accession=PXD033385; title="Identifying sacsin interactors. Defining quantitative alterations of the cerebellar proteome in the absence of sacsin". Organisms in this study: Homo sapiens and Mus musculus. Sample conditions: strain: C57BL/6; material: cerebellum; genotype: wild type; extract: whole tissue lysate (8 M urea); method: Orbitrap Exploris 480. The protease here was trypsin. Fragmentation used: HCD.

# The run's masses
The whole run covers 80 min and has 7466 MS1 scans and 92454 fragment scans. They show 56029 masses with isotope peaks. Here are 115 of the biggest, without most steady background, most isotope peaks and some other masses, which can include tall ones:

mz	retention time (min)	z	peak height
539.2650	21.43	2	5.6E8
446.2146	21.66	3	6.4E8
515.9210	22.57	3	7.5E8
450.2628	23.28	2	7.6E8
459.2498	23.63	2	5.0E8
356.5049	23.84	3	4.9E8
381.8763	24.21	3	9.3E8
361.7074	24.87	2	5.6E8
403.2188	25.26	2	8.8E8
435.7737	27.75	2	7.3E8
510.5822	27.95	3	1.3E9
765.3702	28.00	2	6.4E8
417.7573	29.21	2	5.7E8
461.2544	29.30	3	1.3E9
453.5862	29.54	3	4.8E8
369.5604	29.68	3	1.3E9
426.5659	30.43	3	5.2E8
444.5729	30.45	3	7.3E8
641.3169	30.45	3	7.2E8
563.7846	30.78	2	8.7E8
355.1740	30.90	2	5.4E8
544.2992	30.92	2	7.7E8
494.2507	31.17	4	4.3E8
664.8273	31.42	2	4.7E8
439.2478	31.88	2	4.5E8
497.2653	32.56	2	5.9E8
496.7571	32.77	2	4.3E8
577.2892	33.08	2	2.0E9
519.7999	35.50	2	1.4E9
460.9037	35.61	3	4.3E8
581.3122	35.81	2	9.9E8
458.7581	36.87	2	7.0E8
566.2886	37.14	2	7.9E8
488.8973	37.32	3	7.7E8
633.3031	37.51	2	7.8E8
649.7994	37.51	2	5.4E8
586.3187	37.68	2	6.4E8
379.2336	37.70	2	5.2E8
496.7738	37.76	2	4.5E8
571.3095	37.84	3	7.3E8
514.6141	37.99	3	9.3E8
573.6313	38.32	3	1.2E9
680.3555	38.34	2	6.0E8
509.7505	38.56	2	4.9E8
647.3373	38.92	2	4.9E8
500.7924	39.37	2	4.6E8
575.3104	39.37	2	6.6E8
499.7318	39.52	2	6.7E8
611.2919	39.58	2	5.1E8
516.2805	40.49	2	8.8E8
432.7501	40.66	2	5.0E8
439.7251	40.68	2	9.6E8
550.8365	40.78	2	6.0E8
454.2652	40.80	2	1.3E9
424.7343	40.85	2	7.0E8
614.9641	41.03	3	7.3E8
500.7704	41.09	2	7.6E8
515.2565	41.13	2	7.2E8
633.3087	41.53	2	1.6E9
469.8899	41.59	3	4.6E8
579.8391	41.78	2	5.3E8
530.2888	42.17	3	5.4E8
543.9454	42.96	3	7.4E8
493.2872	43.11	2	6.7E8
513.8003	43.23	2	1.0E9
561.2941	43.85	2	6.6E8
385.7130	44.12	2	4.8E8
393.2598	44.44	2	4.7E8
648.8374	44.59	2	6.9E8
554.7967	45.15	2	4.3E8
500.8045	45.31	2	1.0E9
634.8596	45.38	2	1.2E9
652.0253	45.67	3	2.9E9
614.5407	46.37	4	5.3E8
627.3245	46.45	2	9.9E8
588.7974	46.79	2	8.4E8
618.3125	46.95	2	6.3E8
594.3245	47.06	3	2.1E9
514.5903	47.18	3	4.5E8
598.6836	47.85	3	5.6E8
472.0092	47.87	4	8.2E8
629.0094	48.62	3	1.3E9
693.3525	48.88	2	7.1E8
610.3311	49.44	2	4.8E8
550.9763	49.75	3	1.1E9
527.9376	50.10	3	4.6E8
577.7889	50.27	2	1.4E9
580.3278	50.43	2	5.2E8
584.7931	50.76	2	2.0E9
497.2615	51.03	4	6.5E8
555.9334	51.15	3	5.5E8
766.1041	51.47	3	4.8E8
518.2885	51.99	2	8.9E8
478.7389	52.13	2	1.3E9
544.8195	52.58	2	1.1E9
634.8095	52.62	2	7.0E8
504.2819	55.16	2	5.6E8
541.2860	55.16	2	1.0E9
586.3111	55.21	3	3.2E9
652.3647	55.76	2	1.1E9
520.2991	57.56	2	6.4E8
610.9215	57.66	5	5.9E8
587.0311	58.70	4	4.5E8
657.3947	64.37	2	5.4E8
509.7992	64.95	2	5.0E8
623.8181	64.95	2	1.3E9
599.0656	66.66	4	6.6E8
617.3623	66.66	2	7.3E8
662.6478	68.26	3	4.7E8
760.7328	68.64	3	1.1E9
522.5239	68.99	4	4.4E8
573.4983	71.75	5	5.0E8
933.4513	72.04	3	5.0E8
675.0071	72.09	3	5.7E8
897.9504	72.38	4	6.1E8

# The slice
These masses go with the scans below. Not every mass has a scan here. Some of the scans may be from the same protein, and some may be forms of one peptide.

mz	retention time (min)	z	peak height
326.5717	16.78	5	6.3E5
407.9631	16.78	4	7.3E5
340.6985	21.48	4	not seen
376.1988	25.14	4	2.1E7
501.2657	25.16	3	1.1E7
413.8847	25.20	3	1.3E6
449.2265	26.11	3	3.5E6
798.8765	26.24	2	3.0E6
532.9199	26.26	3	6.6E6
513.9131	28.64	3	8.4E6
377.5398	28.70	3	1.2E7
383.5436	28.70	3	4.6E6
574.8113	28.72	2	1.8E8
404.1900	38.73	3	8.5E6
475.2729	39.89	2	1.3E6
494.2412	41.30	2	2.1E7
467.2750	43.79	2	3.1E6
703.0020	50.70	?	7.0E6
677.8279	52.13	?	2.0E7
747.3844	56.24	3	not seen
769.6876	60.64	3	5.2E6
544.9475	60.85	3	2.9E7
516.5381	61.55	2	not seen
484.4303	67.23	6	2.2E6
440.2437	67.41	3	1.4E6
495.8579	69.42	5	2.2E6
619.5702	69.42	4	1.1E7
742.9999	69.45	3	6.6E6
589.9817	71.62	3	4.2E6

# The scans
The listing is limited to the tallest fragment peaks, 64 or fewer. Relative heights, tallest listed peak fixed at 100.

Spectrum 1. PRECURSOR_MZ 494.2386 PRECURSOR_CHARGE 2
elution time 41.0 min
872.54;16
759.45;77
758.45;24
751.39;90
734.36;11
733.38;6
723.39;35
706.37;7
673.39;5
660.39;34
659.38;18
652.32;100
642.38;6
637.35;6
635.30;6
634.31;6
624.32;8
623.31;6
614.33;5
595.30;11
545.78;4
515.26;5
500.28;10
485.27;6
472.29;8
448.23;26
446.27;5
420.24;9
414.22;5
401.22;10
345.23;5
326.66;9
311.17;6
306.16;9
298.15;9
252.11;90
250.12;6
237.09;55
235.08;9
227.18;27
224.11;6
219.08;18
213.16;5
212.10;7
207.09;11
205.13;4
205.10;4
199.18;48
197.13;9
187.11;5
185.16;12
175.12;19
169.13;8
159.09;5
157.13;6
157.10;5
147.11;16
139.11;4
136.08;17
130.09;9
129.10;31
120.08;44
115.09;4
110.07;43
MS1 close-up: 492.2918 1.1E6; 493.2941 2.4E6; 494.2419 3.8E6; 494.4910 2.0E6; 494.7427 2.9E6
Peptide: HNPVFGVMS [0.99]
Fragment annotation:
| m/z | ion |
|---|---|
| 652.32 | b6 |
| 252.11 | b2 |
| 751.39 | b7 |
| 237.09 | y2 |
| 120.08 | imm F |
| 110.07 | imm H |
| 723.39 | a7 |
| 129.10 | int. GV-28 |
| 448.23 | b4 |
| 219.08 | y2-18 |
| 734.36 | b7-17 |
| 595.30 | b5 |
| 500.28 | int. PVFGV |
| 401.22 | int. PVFG |
| 326.66 | b6^2 |
| 197.13 | int. PV |
| 420.24 | a4 |
| 235.08 | b2-17 |
| 298.15 | b5^2 |
| 624.32 | a6 |
| 169.13 | int. PV-28 |
| 212.10 | int. NP |
| 311.17 | int. NPV |
| 634.31 | b6-18 |
| 224.11 | a2 |
| 733.38 | b7-18 |
| 157.10 | int. GV |
| 205.10 | int. FG |

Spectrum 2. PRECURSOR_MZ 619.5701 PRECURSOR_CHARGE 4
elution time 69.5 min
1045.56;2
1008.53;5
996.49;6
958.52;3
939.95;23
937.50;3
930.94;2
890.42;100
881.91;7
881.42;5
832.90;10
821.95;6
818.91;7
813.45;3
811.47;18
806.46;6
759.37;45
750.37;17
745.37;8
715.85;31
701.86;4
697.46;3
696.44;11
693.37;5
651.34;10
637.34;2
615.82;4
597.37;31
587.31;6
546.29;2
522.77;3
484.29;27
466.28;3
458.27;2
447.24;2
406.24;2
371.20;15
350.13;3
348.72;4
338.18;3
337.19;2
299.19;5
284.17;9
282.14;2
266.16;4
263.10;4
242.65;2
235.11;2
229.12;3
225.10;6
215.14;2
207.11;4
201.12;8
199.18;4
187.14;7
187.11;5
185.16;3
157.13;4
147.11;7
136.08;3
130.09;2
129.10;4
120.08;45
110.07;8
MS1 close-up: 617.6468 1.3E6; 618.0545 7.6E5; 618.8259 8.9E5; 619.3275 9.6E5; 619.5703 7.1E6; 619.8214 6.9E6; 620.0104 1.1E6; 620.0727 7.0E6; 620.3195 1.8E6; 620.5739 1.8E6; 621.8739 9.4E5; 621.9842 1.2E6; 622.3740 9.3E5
Peptide: RLSTEEATRWAESFDVLLSHK [0.99]
Fragment annotation:
| m/z | ion |
|---|---|
| 890.42 | b15^2 |
| 120.08 | imm F |
| 759.37 | b13^2 |
| 715.85 | b12^2 |
| 597.37 | y5 |
| 484.29 | y4 |
| 939.95 | b16^2 |
| 811.47 | y7 |
| 750.37 | b13-18^2 |
| 371.20 | y3 |
| 696.44 | y6 |
| 832.90 | b14^2 |
| 651.34 | b11^2 |
| 284.17 | y2 |
| 201.12 | int. LS |
| 110.07 | imm H |
| 881.91 | b15-17^2 |
| 147.11 | y1 |
| 225.10 | int. SH |
| 587.31 | b5 |
| 996.49 | b17^2 |
| 299.19 | y5^2 |
| 881.42 | b15-18^2 |
| 348.72 | y6^2 |
| 263.10 | int. FD |
| 615.82 | b10^2 |
| 129.10 | y1-18 |
| 207.11 | int. SF-28 |
| 266.16 | y2-18 |
| 522.77 | b9^2 |
| 466.28 | y4-18 |
| 350.13 | int. SFD |
| 338.18 | int. LSH |
| 130.09 | y1-17 |
| 235.11 | int. SF |
| 406.24 | y7^2 |
| 458.27 | b4 |
| 242.65 | y4^2 |
| 1045.56 | y9 |
| 930.94 | b16-18^2 |
Another precursor seems to contribute: EVAMIFVNWK [z=2] - b2 229.12, y3 447.24, y5 693.37, y6 806.46, y7 937.50, y8 1008.53

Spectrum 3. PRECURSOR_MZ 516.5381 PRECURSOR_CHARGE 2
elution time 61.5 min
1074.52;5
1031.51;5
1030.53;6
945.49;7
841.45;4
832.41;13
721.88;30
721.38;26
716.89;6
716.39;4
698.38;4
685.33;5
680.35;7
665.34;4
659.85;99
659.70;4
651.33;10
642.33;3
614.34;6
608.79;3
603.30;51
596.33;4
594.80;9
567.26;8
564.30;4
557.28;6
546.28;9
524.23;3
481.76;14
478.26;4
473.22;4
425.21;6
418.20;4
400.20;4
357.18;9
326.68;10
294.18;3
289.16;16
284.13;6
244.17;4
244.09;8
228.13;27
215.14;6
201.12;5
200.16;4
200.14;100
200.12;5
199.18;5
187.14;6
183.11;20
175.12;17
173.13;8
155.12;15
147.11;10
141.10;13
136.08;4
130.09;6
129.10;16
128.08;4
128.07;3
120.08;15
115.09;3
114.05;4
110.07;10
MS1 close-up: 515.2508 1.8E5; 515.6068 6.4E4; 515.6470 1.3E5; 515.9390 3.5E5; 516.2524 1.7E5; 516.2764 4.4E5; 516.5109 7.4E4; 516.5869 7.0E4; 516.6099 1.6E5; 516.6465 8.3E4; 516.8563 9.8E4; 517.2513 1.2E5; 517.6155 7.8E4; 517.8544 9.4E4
Peptide: unknown

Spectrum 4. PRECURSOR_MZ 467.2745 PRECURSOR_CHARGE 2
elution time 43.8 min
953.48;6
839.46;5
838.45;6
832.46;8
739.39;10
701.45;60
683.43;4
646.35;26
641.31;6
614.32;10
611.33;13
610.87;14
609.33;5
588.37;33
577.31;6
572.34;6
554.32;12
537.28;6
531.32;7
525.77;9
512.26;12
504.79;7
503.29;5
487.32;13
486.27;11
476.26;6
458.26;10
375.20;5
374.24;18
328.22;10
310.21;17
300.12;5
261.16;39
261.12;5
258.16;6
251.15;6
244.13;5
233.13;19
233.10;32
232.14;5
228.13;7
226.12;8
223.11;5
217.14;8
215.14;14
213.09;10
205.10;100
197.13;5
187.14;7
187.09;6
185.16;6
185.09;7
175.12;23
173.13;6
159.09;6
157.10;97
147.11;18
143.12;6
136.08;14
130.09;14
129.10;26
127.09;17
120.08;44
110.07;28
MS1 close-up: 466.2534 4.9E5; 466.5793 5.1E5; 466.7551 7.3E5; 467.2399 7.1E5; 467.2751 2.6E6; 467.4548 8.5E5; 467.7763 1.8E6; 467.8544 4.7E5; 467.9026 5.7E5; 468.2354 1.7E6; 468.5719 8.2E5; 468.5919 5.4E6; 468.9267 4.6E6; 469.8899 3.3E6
Peptide: TMLTLINK [0.99]
Fragment annotation:
| m/z | ion |
|---|---|
| 205.10 | a2 |
| 701.45 | y6 |
| 261.16 | y2 |
| 588.37 | y5 |
| 233.10 | b2 |
| 129.10 | y1-18 |
| 147.11 | y1 |
| 374.24 | y3 |
| 310.21 | int. LTL-18 |
| 130.09 | y1-17 |
| 487.32 | y4 |
| 328.22 | int. LTL |
| 244.13 | y2-17 |

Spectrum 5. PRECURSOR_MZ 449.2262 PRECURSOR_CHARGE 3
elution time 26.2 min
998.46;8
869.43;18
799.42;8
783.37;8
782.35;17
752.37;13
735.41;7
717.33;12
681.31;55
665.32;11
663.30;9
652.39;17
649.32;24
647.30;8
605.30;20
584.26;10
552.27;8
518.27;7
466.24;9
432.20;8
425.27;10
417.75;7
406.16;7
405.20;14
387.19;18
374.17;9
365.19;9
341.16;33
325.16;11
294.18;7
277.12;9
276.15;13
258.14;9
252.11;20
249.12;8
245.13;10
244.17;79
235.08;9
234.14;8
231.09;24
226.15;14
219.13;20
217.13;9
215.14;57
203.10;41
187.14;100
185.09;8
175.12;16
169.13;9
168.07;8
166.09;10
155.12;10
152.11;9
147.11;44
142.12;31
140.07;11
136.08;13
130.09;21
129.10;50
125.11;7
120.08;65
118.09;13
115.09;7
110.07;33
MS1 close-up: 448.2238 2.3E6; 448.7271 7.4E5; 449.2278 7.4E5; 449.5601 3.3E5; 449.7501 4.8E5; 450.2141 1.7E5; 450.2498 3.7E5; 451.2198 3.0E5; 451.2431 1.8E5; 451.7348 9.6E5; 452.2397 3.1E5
Peptide: NHLTQFSSHFK [0.99]
Fragment annotation:
| m/z | ion |
|---|---|
| 120.08 | imm F |
| 129.10 | y1-18 |
| 147.11 | y1 |
| 110.07 | imm H |
| 130.09 | y1-17 |
| 252.11 | b2 |
| 605.30 | y5 |
| 752.37 | y6 |
| 365.19 | b3 |
| 235.08 | b2-17 |
| 466.24 | b4 |
| 432.20 | y7-17^2 |
| 294.18 | y2 |
| 518.27 | y4 |

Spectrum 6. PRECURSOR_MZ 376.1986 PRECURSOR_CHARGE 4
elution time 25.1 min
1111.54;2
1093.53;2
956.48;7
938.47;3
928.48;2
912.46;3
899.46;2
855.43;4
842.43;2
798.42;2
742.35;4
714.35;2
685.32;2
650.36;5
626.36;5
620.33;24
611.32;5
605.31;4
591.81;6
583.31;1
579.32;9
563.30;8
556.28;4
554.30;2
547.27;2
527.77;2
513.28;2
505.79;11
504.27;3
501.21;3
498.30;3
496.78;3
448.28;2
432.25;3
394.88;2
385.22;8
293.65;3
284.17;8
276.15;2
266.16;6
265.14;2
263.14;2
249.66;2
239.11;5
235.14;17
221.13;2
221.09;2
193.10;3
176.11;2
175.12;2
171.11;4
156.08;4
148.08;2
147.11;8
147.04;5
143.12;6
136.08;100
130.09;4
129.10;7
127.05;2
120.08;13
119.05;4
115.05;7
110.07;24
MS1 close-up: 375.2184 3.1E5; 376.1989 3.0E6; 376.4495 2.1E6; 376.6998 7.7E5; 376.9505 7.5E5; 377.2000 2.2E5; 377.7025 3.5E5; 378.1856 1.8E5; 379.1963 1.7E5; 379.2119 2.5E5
Peptide: VYGGDDRIGALTHK [0.99]
Fragment annotation:
| m/z | ion |
|---|---|
| 136.08 | imm Y |
| 620.33 | y12^2 |
| 110.07 | imm H |
| 235.14 | a2 |
| 505.79 | y9^2 |
| 147.11 | y1 |
| 284.17 | y2 |
| 563.30 | y10^2 |
| 385.22 | y3 |
| 129.10 | y1-18 |
| 115.05 | int. GG |
| 591.81 | y11^2 |
| 143.12 | int. IG-28 |
| 266.16 | y2-18 |
| 239.11 | int. TH |
| 611.32 | y12-18^2 |
| 626.36 | y6 |
| 171.11 | int. IG |
| 130.09 | y1-17 |
| 498.30 | y4 |
| 496.78 | y9-18^2 |
| 193.10 | int. YG-28 |
| 394.88 | y11^3 |
| 554.30 | y10-18^2 |
| 221.09 | int. YG |
| 448.28 | y8^2 |
| 263.14 | b2 |
| 249.66 | y4^2 |
| 583.31 | y11-17^2 |

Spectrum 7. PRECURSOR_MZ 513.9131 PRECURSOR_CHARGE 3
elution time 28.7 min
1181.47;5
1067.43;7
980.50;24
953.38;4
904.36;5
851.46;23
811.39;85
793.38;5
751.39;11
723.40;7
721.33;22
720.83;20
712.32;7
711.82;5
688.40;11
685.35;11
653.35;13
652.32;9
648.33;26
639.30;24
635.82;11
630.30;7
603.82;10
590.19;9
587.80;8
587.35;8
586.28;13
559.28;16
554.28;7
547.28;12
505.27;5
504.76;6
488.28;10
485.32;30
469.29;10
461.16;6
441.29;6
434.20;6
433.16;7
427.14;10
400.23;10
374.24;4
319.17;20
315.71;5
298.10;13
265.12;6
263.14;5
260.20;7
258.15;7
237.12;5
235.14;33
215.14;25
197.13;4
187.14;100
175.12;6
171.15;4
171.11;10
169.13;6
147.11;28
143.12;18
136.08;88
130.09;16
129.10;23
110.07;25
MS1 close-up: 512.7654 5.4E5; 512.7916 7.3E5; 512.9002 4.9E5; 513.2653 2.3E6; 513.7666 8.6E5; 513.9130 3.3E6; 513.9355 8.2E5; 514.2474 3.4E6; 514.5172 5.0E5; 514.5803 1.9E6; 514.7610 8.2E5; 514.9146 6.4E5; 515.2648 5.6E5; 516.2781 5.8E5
Peptide: VYCGHEYTVNNLK [0.99]
Fragment annotation:
| m/z | ion |
|---|---|
| 136.08 | imm Y |
| 235.14 | a2 |
| 147.11 | y1 |
| 110.07 | imm H |
| 639.30 | y11^2 |
| 980.50 | y8 |
| 129.10 | y1-18 |
| 851.46 | y7 |
| 721.33 | y12^2 13C |
| 720.83 | y12^2 |
| 130.09 | y1-17 |
| 559.28 | y9^2 |
| 298.10 | int. CGH |
| 688.40 | y6 |
| 427.14 | int. CGHE |
| 488.28 | y4 |
| 587.35 | y5 |
| 712.32 | y12-17^2 |
| 260.20 | y2 |
| 630.30 | y11-18^2 |
| 461.16 | int. YCGH |
| 263.14 | b2 |
| 711.82 | y12-18^2 |
| 953.38 | b8 |
| 374.24 | y3 |

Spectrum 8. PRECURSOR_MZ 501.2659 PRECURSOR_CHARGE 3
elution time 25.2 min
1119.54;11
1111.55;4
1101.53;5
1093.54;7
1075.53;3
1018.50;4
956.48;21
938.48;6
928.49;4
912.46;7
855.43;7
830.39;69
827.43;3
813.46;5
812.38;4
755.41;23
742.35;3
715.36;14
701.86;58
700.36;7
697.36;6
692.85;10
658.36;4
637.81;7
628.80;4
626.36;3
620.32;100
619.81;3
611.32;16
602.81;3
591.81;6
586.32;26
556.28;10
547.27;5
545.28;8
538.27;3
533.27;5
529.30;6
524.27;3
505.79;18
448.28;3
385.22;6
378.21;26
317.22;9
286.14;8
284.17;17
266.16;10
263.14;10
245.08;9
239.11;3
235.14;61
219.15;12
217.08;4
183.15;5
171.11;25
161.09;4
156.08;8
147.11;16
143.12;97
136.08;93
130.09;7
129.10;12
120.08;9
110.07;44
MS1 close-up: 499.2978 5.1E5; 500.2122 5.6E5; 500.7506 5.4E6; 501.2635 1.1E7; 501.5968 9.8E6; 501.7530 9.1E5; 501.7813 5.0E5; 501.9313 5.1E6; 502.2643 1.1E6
Same neutral mass as scan 6, at another charge and at about the same time. Recurring here: scan 6's y1, y2, y3, y6, y8^2, y9^2, y11^2 and y12^2.
Peptide: VYGGDDRIGALTHK [0.90]
Fragment annotation:
| m/z | ion |
|---|---|
| 620.32 | y12^2 |
| 143.12 | int. IG-28 |
| 136.08 | imm Y |
| 235.14 | a2 |
| 701.86 | y13^2 |
| 110.07 | imm H |
| 171.11 | int. IG |
| 505.79 | y9^2 |
| 284.17 | y2 |
| 147.11 | y1 |
| 611.32 | y12-18^2 |
| 129.10 | y1-18 |
| 263.14 | b2 |
| 692.85 | y13-18^2 |
| 266.16 | y2-18 |
| 130.09 | y1-17 |
| 591.81 | y11^2 |
| 385.22 | y3 |
| 239.11 | int. TH |
| 448.28 | y8^2 |
| 626.36 | y6 |

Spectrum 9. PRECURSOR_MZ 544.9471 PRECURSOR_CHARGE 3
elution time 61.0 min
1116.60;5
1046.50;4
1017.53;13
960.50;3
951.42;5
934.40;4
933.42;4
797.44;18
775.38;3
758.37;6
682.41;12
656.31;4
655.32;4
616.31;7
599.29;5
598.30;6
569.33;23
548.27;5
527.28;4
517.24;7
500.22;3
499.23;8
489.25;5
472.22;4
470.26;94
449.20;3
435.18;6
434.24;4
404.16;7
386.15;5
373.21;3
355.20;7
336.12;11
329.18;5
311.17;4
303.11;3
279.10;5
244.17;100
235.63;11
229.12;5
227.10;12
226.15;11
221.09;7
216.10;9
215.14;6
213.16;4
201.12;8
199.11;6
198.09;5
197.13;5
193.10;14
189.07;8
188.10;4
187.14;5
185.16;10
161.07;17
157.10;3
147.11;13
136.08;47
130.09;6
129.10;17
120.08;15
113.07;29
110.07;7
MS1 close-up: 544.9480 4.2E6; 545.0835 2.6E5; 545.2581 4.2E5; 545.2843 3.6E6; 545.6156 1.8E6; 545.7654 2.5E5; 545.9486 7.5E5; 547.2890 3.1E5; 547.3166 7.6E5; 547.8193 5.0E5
Peptide: GMNTLVGYDLVPEPK [0.99]
Fragment annotation:
| m/z | ion |
|---|---|
| 244.17 | y2 |
| 470.26 | y4 |
| 136.08 | imm Y |
| 569.33 | y5 |
| 797.44 | y7 |
| 161.07 | a2 |
| 129.10 | y1-18 |
| 193.10 | int. GY-28 |
| 147.11 | y1 |
| 1017.53 | y9 |
| 227.10 | int. PE |
| 682.41 | y6 |
| 336.12 | int. GYD |
| 226.15 | y2-18 |
| 235.63 | y4^2 |
| 185.16 | int. LV-28 |
| 216.10 | int. NT |
| 201.12 | int. DL-28 |
| 189.07 | b2 |
| 499.23 | b5-18 |
| 355.20 | y3-18 |
| 517.24 | b5 |
| 404.16 | b4 |
| 616.31 | b6 |
| 221.09 | int. GY |
| 598.30 | b6-18 |
| 215.14 | int. TL |
| 435.18 | int. VGYD |
| 199.11 | int. PE-28 |
| 130.09 | y1-17 |
| 1116.60 | y10 |
| 386.15 | b4-18 |
| 229.12 | int. DL |
| 187.14 | int. TL-28 |
| 197.13 | int. VP |
| 329.18 | int. NTL |
| 198.09 | int. NT-18 |
| 951.42 | b9 |
| 599.29 | b6-17 |
| 489.25 | a5 |
| 279.10 | int. YD |
| 213.16 | int. LV |
| 656.31 | b7-17 |
| 933.42 | b9-18 |
| 1046.50 | b10-18 |
| 934.40 | b9-17 |
| 188.10 | int. NT-28 |
| 311.17 | int. NTL-18 |
| 655.32 | b7-18 |
| 960.50 | y8 |
| 303.11 | b3 |
| 373.21 | y3 |
| 449.20 | int. GYDL |
| 500.22 | b5-17 |
| 157.10 | int. VG |

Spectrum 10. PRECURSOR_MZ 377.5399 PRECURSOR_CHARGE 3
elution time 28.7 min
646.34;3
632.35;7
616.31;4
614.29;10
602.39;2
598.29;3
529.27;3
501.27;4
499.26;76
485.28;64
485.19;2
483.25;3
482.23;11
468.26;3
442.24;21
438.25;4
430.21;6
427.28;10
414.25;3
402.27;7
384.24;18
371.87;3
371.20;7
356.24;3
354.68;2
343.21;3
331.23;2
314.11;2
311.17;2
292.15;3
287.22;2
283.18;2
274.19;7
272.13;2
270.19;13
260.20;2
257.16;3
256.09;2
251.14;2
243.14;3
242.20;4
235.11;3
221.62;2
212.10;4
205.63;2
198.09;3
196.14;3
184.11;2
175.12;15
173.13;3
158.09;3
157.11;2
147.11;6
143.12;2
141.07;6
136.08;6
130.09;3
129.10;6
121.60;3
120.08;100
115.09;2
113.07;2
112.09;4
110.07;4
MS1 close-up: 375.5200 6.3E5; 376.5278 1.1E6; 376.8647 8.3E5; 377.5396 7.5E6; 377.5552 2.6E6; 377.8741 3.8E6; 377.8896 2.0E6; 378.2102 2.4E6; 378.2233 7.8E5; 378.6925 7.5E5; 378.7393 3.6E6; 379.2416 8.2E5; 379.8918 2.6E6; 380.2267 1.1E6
Peptide: RLNDFAS[Dehydrated]AVR [0.85]
Fragment annotation:
| m/z | ion |
|---|---|
| 120.08 | imm F |
| 499.26 | b4 |
| 485.28 | y5 |
| 384.24 | b3 |
| 175.12 | y1 |
| 270.19 | b2 |
| 482.23 | b4-17 |
| 632.35 | y6 |
| 274.19 | y2 |
| 141.07 | int. AS[Dehydrated] |
| 212.10 | int. AS[Dehydrated]A |
| 112.09 | imm R-17 |
| 242.20 | a2 |
| 414.25 | y4 |
| 371.87 | precursor-17^3 |
| 468.26 | y5-17 |
| 158.09 | y1-17 |
| 356.24 | a3 |
| 257.16 | y2-17 |
| 646.34 | b5 |
| 243.14 | y5^2 |
| 157.11 | y1-18 |
| 311.17 | int. AS[Dehydrated]AV |
| 184.11 | b3-17^2 |
| 113.07 | int. AS[Dehydrated]-28 |

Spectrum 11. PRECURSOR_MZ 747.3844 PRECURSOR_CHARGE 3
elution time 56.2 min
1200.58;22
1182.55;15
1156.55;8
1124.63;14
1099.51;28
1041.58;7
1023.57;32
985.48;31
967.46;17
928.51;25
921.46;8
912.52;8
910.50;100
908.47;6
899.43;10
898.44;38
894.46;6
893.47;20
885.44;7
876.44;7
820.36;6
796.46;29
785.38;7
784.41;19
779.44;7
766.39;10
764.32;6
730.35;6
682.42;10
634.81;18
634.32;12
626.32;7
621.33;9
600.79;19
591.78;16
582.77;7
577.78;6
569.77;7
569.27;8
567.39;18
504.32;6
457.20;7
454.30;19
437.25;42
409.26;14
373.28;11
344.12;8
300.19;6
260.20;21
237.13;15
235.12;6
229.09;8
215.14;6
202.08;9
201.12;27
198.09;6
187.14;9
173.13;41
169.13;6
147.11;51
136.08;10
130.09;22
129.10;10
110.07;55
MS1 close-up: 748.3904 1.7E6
Peptide: TSQLN[Deamidated]KATIKMEEYNDLLK [0.45] or TSQ[Deamidated]LNKATIKMEEYNDLLK [0.10]
Fragment annotation, assuming the first:
| m/z | ion |
|---|---|
| 147.11 | y1 |
| 130.09 | y1-17 |
| 260.20 | y2 |
| 784.41 | y13^2 |
| 373.28 | y3 |
| 129.10 | y1-18 |
| 136.08 | imm Y |
| 187.14 | y3^2 |
| 876.44 | y7-18 |
| 894.46 | y7 |

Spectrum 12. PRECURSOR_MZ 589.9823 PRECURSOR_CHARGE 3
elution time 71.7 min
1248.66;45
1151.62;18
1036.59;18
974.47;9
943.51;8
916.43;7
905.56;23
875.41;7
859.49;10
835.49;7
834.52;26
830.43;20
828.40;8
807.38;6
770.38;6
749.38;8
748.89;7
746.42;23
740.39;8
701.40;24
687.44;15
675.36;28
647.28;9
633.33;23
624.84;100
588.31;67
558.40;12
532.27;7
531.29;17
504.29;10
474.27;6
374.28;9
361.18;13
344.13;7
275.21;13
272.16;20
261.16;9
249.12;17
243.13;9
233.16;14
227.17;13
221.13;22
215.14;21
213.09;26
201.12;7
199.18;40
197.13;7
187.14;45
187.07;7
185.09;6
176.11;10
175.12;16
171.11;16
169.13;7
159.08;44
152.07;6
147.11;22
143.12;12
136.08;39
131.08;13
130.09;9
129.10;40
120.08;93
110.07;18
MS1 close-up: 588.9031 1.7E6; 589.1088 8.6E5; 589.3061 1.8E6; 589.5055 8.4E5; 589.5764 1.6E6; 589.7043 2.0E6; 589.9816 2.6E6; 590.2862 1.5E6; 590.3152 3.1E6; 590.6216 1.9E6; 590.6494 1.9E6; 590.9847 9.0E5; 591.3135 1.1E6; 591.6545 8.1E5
Peptide: TGLFTPDMAFEAIVKK [0.99]
Fragment annotation:
| m/z | ion |
|---|---|
| 624.84 | y11^2 |
| 120.08 | imm F |
| 1248.66 | y11 |
| 159.08 | b2 |
| 129.10 | y1-18 |
| 675.36 | y12^2 |
| 213.09 | int. PD |
| 147.11 | y1 |
| 221.13 | int. FT-28 |
| 272.16 | b3 |
| 1036.59 | y9 |
| 1151.62 | y10 |
| 249.12 | int. FT |
| 171.11 | int. GL |
| 687.44 | y6 |
| 233.16 | int. LF-28 |
| 131.08 | a2 |
| 275.21 | y2 |
| 143.12 | int. GL-28 |
| 558.40 | y5 |
| 130.09 | y1-17 |
| 261.16 | int. LF |
| 374.28 | y3 |
| 740.39 | y13-17^2 |
| 344.13 | int. PDM |
| 748.89 | y13^2 |
| 916.43 | b9-18 |
| 185.09 | int. PD-28 |

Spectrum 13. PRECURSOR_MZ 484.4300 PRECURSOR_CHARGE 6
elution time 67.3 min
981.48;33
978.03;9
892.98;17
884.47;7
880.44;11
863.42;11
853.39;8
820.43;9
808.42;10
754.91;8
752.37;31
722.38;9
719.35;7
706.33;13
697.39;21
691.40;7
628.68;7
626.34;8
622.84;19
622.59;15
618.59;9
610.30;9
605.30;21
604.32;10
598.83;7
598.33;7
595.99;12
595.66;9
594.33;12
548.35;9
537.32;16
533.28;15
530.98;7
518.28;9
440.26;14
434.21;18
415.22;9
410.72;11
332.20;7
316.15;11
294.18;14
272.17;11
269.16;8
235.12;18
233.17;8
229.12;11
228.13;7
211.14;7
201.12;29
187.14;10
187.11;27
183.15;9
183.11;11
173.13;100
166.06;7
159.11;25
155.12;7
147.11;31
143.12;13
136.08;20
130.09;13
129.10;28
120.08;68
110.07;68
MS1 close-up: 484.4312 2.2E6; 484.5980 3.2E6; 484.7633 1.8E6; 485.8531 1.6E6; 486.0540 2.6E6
Relative to scan 5, the neutral mass is about 1555.88 Da heavier. Recurring here: scan 5's y1, y2, y4, y5 and y6.
Peptide: VSLDPHAQVAVGILRNHLTQFSSHFK [0.90]
Fragment annotation:
| m/z | ion |
|---|---|
| 173.13 | int. SL-28 |
| 110.07 | imm H |
| 120.08 | imm F |
| 981.48 | y8 |
| 752.37 | y6 |
| 147.11 | y1 |
| 201.12 | int. SL |
| 129.10 | y1-18 |
| 187.11 | b2 |
| 159.11 | a2 |
| 605.30 | y5 |
| 434.21 | int. PHAQ |
| 235.12 | int. PH |
| 892.98 | y15^2 |
| 533.28 | int. PHAQV |
| 294.18 | y2 |
| 130.09 | y1-17 |
| 595.99 | y15^3 13C |
| 880.44 | y7 |
| 229.12 | int. LD |
| 316.15 | int. SLD |
| 183.11 | int. SL-18 |
| 604.32 | int. PHAQVA |
| 518.28 | y4 |
| 415.22 | b4 |
| 978.03 | y17^2 |
| 595.66 | y15^3 |
| 628.68 | y16^3 |
| 884.47 | y15-17^2 |
| 228.13 | int. QV |

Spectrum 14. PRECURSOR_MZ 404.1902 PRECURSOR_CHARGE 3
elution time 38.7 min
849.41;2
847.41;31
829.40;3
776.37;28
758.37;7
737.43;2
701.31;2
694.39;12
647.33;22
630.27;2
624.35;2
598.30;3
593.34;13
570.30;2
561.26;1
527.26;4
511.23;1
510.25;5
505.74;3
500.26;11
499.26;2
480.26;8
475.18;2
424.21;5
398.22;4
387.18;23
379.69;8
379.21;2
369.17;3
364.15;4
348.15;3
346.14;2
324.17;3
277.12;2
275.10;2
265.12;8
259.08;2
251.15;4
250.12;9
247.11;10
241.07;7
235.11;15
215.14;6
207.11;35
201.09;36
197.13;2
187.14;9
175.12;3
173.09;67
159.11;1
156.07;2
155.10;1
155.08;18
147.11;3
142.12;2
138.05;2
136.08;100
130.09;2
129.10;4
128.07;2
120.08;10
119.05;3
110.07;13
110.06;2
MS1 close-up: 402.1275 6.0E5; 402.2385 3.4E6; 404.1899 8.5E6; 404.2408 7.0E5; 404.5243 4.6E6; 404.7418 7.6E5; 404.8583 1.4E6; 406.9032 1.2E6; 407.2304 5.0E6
Peptide: AEYAEFLHCK [0.99]
Fragment annotation:
| m/z | ion |
|---|---|
| 136.08 | imm Y |
| 173.09 | a2 |
| 201.09 | b2 |
| 207.11 | int. YA-28 |
| 847.41 | y7 |
| 776.37 | y6 |
| 387.18 | y3 |
| 647.33 | y5 |
| 235.11 | int. YA |
| 110.07 | imm H |
| 500.26 | y4 |
| 120.08 | imm F |
| 250.12 | y2 |
| 379.69 | y6-18^2 |
| 758.37 | y6-18 |
| 241.07 | int. HC |
| 424.21 | y7^2 |
| 364.15 | b3 |
| 398.22 | int. FLH |
| 129.10 | y1-18 |
| 251.15 | int. LH |
| 527.26 | int. EFLH |
| 369.17 | y3-18 |
| 147.11 | y1 |
| 829.40 | y7-18 |
| 348.15 | int. AEF |
| 505.74 | y8^2 |
| 324.17 | y5^2 |
| 130.09 | y1-17 |
| 346.14 | b3-18 |
| 277.12 | int. EF |
| 561.26 | y9-18^2 |

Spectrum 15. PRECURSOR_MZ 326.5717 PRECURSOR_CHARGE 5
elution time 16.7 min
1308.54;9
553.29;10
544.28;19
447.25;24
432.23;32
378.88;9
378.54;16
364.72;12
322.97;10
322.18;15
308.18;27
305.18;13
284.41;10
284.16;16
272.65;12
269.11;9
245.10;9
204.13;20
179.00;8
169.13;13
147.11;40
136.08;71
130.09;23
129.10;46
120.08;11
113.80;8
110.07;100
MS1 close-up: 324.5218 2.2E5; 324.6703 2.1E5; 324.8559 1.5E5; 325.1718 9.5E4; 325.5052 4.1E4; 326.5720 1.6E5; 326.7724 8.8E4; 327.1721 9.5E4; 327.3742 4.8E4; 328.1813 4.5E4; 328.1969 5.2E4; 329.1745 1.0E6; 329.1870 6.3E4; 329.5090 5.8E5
Peptide: SRKGDVLHMHYTGK [0.90]
Fragment annotation:
| m/z | ion |
|---|---|
| 110.07 | imm H |
| 136.08 | imm Y |
| 129.10 | y1-18 |
| 147.11 | y1 |
| 447.25 | b8^2 |
| 130.09 | y1-17 |
| 204.13 | y2 |
| 544.28 | b5 |
| 322.18 | b6^2 |
| 305.18 | y3 |
| 272.65 | b5^2 |
| 322.97 | precursor-18^5 |
| 269.11 | int. HM |

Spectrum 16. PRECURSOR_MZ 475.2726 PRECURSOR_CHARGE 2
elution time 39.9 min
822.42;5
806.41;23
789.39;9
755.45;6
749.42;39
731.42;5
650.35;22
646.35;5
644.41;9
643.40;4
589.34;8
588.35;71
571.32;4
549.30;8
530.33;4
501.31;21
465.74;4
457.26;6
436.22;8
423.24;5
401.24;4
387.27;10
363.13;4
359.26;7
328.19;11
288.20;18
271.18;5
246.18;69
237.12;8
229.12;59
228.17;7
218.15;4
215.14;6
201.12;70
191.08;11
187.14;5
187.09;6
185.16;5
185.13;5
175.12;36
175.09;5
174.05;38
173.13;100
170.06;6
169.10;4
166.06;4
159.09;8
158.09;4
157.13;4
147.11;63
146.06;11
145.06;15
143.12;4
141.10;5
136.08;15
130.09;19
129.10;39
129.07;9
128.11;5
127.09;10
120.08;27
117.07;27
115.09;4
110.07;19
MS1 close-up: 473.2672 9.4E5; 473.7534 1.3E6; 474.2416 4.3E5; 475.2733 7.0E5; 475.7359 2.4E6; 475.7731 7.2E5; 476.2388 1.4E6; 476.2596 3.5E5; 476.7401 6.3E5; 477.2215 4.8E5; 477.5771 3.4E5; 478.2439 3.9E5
Peptide: SIVTLSMAK [0.99]
Fragment annotation:
| m/z | ion |
|---|---|
| 173.13 | a2 |
| 201.12 | b2 |
| 147.11 | y1 |
| 129.10 | y1-18 |
| 749.42 | y7 |
| 650.35 | y6 |
| 130.09 | y1-17 |
| 436.22 | y4 |
| 549.30 | y5 |
| 731.42 | y7-18 |
| 218.15 | y2 |
| 401.24 | b4 |

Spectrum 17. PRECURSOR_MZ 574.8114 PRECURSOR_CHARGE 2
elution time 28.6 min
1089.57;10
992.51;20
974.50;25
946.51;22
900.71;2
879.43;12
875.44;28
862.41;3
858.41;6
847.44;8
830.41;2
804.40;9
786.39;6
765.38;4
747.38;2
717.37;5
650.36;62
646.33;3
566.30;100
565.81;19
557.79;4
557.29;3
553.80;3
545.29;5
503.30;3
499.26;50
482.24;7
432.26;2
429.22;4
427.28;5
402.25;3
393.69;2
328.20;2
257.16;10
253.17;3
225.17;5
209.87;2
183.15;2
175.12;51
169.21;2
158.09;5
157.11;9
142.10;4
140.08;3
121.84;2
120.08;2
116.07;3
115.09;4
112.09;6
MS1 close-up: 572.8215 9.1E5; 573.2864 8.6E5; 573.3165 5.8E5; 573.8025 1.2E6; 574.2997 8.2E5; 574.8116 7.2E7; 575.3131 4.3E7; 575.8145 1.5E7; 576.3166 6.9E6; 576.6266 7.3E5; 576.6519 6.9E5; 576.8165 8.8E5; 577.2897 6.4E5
Relative to scan 10, the neutral mass is about 18.01 Da heavier. The peaks in common include that scan's b4, b5 and y1. Moved by the same mass: that scan's y4 to 432.26, y5 to 503.30, y6 to 650.36.
Peptide: RLNDFASAVR [0.99]
Fragment annotation:
| m/z | ion |
|---|---|
| 566.30 | precursor-17^2 |
| 650.36 | y6 |
| 175.12 | y1 |
| 499.26 | b4 |
| 875.44 | b8 |
| 974.50 | b9 |
| 946.51 | a9 |
| 992.51 | y9 |
| 565.81 | precursor-18^2 |
| 879.43 | y8 |
| 257.16 | y2-17 |
| 804.40 | b7 |
| 157.11 | y1-18 |
| 847.44 | a8 |
| 482.24 | b4-17 |
| 858.41 | b8-17 |
| 112.09 | imm R-17 |
| 786.39 | b7-18 |
| 158.09 | y1-17 |
| 717.37 | b6 |
| 765.38 | y7 |
| 429.22 | b8-18^2 |
| 503.30 | y5 |
| 646.33 | b5 |
| 862.41 | y8-17 |
| 253.17 | b2-17 |
| 432.26 | y4 |
| 328.20 | y3-17 |
| 393.69 | b7-18^2 |
| 747.38 | y7-18 |
| 120.08 | imm F |

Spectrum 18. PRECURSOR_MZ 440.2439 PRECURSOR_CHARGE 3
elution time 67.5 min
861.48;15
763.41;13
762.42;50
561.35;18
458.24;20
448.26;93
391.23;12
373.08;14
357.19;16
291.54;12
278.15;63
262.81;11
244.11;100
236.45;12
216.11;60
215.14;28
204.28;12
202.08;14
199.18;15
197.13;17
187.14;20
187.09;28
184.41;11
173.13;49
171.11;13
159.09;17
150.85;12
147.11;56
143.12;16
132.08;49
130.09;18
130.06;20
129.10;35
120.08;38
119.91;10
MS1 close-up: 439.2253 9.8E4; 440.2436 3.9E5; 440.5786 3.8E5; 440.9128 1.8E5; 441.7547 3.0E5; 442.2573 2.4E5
Peptide: GWLTVSNIGIMK [0.99]
Fragment annotation:
| m/z | ion |
|---|---|
| 244.11 | b2 |
| 448.26 | y4 |
| 278.15 | y2 |
| 216.11 | a2 |
| 147.11 | y1 |
| 762.42 | y7 |
| 129.10 | y1-18 |
| 215.14 | int. LT |
| 458.24 | b4 |
| 187.14 | int. LT-28 |
| 130.09 | y1-17 |
| 561.35 | y5 |
| 159.09 | imm W |
| 197.13 | int. LT-18 |
| 357.19 | b3 |
| 143.12 | int. IG-28 |
| 861.48 | y8 |
| 202.08 | int. SN |
| 171.11 | int. IG |
| 391.23 | y3 |

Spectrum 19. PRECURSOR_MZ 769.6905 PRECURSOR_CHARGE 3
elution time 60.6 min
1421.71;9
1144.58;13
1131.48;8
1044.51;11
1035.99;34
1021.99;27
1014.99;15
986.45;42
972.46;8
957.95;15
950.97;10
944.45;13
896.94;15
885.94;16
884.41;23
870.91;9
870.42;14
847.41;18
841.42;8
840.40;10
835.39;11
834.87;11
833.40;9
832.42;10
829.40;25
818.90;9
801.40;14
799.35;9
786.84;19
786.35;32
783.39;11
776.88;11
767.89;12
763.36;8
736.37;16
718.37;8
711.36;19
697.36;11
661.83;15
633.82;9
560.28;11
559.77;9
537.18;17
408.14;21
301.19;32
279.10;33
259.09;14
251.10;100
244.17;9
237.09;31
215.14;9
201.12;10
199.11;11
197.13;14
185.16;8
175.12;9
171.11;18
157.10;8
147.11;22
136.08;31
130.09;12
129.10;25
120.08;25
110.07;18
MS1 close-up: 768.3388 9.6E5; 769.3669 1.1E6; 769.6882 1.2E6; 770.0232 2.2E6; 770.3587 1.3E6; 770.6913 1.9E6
Relative to scan 1, this peptide measures about 1319.59 Da heavier. Shared peaks include that scan's y2. Shifted by that mass, divided by the ion's charge: that scan's b5^2 to 957.95 (b16^2 here), b6^2 to 986.45 (b17^2 here).
Peptide: DYEEIGPSIC[Carbamidomethyl]RHNPVFGVMS [0.99]
Fragment annotation:
| m/z | ion |
|---|---|
| 251.10 | a2 |
| 986.45 | b17^2 |
| 1035.99 | b18^2 |
| 279.10 | b2 |
| 786.35 | b13^2 |
| 136.08 | imm Y |
| 237.09 | y2 |
| 129.10 | int. GV-28 |
| 829.40 | y15^2 |
| 120.08 | imm F |
| 884.41 | b15^2 |
| 408.14 | b3 |
| 171.11 | int. IG |
| 110.07 | imm H |
| 537.18 | b4 |
| 885.94 | y16^2 |
| 736.37 | y7 |
| 957.95 | b16^2 |
| 1014.99 | y18^2 |
| 259.09 | int. EE |
| 197.13 | int. PV |
| 834.87 | b14^2 |
| 201.12 | int. SI |
| 157.10 | int. GV |
| 718.37 | y7-18 |

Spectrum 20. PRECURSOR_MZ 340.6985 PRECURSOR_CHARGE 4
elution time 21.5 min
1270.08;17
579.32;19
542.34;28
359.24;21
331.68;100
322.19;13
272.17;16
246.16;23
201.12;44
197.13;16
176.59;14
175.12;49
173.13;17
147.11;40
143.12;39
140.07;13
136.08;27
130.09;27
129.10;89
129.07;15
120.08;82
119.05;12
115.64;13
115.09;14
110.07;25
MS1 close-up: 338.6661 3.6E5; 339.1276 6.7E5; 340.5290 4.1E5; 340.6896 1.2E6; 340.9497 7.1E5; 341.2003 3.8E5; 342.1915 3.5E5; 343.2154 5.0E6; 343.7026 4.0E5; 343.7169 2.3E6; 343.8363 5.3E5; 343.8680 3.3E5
Peptide: not identified

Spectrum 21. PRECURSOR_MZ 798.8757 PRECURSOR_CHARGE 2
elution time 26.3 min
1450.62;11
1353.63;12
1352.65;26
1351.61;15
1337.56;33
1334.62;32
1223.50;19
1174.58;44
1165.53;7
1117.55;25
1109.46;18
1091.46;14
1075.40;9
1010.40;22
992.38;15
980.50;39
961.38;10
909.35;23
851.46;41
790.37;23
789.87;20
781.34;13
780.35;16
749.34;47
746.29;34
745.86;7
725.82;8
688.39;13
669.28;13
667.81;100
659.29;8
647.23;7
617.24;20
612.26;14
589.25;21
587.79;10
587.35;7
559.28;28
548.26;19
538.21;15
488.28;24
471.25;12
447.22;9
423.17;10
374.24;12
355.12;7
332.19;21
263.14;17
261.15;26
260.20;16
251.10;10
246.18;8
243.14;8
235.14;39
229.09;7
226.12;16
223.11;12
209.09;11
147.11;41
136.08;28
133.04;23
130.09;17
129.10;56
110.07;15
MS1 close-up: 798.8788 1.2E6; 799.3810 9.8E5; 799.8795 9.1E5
Against scan 7, the neutral mass is about 57.02 Da heavier. Shared peaks include that scan's y2, y3, y4, y5, y6, y7, y8 and y9^2. Shifted by that mass, divided by the ion's charge: that scan's b8 to 1010.40, y11^2 to 667.81, y12^2 to 749.34.
Peptide: VYC[Carbamidomethyl]GHEYTVNNLK [0.99]
Fragment annotation:
| m/z | ion |
|---|---|
| 667.81 | y11^2 |
| 129.10 | y1-18 |
| 749.34 | y12^2 |
| 1174.58 | y10 |
| 851.46 | y7 |
| 147.11 | y1 |
| 980.50 | y8 |
| 235.14 | a2 |
| 746.29 | b6 |
| 1337.56 | b11 |
| 1334.62 | y11 |
| 136.08 | imm Y |
| 559.28 | y9^2 |
| 1117.55 | y9 |
| 488.28 | y4 |
| 790.37 | precursor-17^2 |
| 909.35 | b7 |
| 133.04 | imm C(cam) |
| 1010.40 | b8 |
| 589.25 | a5 |
| 789.87 | precursor-18^2 |
| 617.24 | b5 |
| 1223.50 | b10 |
| 1109.46 | b9 |
| 263.14 | b2 |
| 130.09 | y1-17 |
| 260.20 | y2 |
| 110.07 | imm H |
| 992.38 | b8-18 |
| 612.26 | b10^2 |
| 1091.46 | b9-18 |
| 669.28 | b11^2 |
| 688.39 | y6 |
| 471.25 | y4-17 |
| 374.24 | y3 |
| 1450.62 | b12 |
| 423.17 | b3 |
| 587.79 | y10^2 |
| 659.29 | y11-17^2 |
| 725.82 | b12^2 |
| 229.09 | int. NN |
| 587.35 | y5 |
| 355.12 | int. C[Carbamidomethyl]GH |

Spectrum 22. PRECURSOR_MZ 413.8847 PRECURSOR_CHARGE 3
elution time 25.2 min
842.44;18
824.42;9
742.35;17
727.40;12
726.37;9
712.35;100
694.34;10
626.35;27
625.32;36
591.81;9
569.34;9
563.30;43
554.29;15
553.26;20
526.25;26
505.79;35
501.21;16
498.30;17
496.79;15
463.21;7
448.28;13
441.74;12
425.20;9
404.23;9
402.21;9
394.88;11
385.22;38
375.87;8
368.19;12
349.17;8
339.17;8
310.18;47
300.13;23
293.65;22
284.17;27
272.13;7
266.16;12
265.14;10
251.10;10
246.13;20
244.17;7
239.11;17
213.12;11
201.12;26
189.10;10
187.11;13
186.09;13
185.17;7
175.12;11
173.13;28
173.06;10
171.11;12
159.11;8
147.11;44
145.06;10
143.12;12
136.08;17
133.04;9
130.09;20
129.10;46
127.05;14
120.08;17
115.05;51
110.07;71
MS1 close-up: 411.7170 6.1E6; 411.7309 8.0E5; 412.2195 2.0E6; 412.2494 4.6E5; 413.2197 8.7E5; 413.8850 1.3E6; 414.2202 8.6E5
Compared with scan 6, the neutral mass is about 262.13 Da lighter. Recurring here: that scan's y2, y3, y4, y8^2, y9^2, y10^2, y11^2 and y11^3.
Peptide: GGDDRIGALTHK [0.99]
Fragment annotation:
| m/z | ion |
|---|---|
| 110.07 | imm H |
| 115.05 | b2 |
| 129.10 | y1-18 |
| 147.11 | y1 |
| 563.30 | y10^2 |
| 385.22 | y3 |
| 505.79 | y9^2 |
| 284.17 | y2 |
| 130.09 | y1-17 |
| 498.30 | y4 |
| 742.35 | b8 |
| 501.21 | b5 |
| 554.29 | y10-18^2 |
| 496.79 | y9-18^2 |
| 448.28 | y8^2 |
| 368.19 | y3-17 |
| 266.16 | y2-18 |
| 394.88 | y11^3 |
| 251.10 | b5^2 |
| 591.81 | y11^2 |
| 569.34 | y5 |
| 375.87 | y10^3 |

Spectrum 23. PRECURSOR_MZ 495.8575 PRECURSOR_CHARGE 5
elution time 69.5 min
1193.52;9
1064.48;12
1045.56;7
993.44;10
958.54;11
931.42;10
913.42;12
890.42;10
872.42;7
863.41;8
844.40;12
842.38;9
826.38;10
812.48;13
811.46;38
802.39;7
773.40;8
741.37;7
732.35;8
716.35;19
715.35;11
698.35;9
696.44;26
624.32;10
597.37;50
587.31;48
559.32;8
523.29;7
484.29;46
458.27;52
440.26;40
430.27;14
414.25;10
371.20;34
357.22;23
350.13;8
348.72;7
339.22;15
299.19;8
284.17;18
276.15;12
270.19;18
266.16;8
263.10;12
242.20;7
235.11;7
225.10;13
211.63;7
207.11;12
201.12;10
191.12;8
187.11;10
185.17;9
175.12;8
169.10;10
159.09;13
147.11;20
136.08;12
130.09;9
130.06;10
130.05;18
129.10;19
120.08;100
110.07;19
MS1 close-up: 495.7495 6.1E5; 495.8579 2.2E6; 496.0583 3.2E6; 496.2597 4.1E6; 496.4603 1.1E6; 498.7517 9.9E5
Same neutral mass as scan 2, in a different charge state and at about the same time. Recurring here: scan 2's y3, y4, y5, y5^2, y6, y6^2, y7 and y9.
Peptide: RLSTEEATRWAESFDVLLSHK [0.99]
Fragment annotation:
| m/z | ion |
|---|---|
| 120.08 | imm F |
| 458.27 | b4 |
| 597.37 | y5 |
| 587.31 | b5 |
| 484.29 | y4 |
| 440.26 | b4-18 |
| 811.46 | y7 |
| 371.20 | y3 |
| 696.44 | y6 |
| 357.22 | b3 |
| 147.11 | y1 |
| 716.35 | b6 |
| 110.07 | imm H |
| 129.10 | y1-18 |
| 284.17 | y2 |
| 270.19 | b2 |
| 339.22 | b3-18 |
| 430.27 | a4 |
| 159.09 | imm W |
| 225.10 | int. SH |
| 263.10 | int. FD |
| 207.11 | int. SF-28 |
| 958.54 | y8 |
| 201.12 | int. LS |
| 890.42 | b15^2 |
| 130.09 | y1-17 |
| 698.35 | b6-18 |
| 559.32 | a5 |
| 266.16 | y2-18 |
| 299.19 | y5^2 |
| 350.13 | int. SFD |
| 242.20 | a2 |
| 523.29 | y9^2 |
| 1045.56 | y9 |
| 235.11 | int. SF |
| 348.72 | y6^2 |

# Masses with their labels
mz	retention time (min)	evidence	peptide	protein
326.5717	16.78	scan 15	SRKGDVLHMHYTGK	Fkbp2
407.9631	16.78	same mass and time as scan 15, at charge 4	SRKGDVLHMHYTGK	Fkbp2
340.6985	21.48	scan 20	unassigned	-
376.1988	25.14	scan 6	VYGGDDRIGALTHK	Hagh
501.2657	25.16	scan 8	VYGGDDRIGALTHK	Hagh
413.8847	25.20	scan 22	GGDDRIGALTHK	Hagh
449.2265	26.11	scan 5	NHLTQFSSHFK	Agl
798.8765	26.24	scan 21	VYC[Carbamidomethyl]GHEYTVNNLK	Hagh
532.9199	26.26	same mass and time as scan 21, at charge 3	VYC[Carbamidomethyl]GHEYTVNNLK	Hagh
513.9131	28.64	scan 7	VYCGHEYTVNNLK	Hagh
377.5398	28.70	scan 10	RLNDFAS[Dehydrated]AVR	Cox5a
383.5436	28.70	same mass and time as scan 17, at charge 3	RLNDFASAVR	Cox5a
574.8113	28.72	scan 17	RLNDFASAVR	Cox5a
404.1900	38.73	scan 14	AEYAEFLHCK	Dnm3
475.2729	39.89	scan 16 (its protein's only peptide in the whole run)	SIVTLSMAK	Heatr5b (rests on one peptide)
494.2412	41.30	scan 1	HNPVFGVMS	Actr3 (or a close relative)
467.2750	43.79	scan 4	TMLTLINK	Spag1
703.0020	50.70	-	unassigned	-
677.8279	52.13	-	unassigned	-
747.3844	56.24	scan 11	TSQLN[Deamidated]KATIKMEEYNDLLK (only a guess)	Syne2, if the peptide is right
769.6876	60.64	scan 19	DYEEIGPSIC[Carbamidomethyl]RHNPVFGVMS	Actr3
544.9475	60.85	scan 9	GMNTLVGYDLVPEPK	Cox5a
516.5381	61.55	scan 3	unassigned	-
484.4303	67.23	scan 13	VSLDPHAQVAVGILRNHLTQFSSHFK	Agl
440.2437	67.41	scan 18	GWLTVSNIGIMK	Dnm3
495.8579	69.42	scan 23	RLSTEEATRWAESFDVLLSHK	Rgs8
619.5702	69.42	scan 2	RLSTEEATRWAESFDVLLSHK	Rgs8
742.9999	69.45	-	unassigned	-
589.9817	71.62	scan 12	TGLFTPDMAFEAIVKK	Dnm3 (or a close relative)

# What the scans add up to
- Scans 1 and 19: 2 peptides of Actin-related protein 3 (Actr3, Q99JY9). These scans cover residues 399-418 of its 418 residues. 1 of the peptides could also come from a close relative.
- Scans 5 and 13: 2 peptides of Glycogen debranching enzyme (Agl, F8VPN4). These scans cover residues 850-875 of its 1532 residues.
- Scans 6, 7, 8, 21 and 22: 3 peptides of Hydroxyacylglutathione hydrolase, mitochondrial (Hagh, Q99KB8). These scans cover residues 124-137 and 218-230 of its 309 residues.
- Scans 9, 10 and 17: 2 peptides of Cytochrome c oxidase subunit 5A, mitochondrial (Cox5a, P12787). These scans cover residues 69-83 and 94-103 of its 146 residues.
- Scans 12, 14 and 18: 3 peptides of Dynamin-3 (Dnm3, Q8BZ98). These scans cover residues 78-87, 400-415 and 520-531 of its 863 residues. 1 of the peptides could also come from a close relative.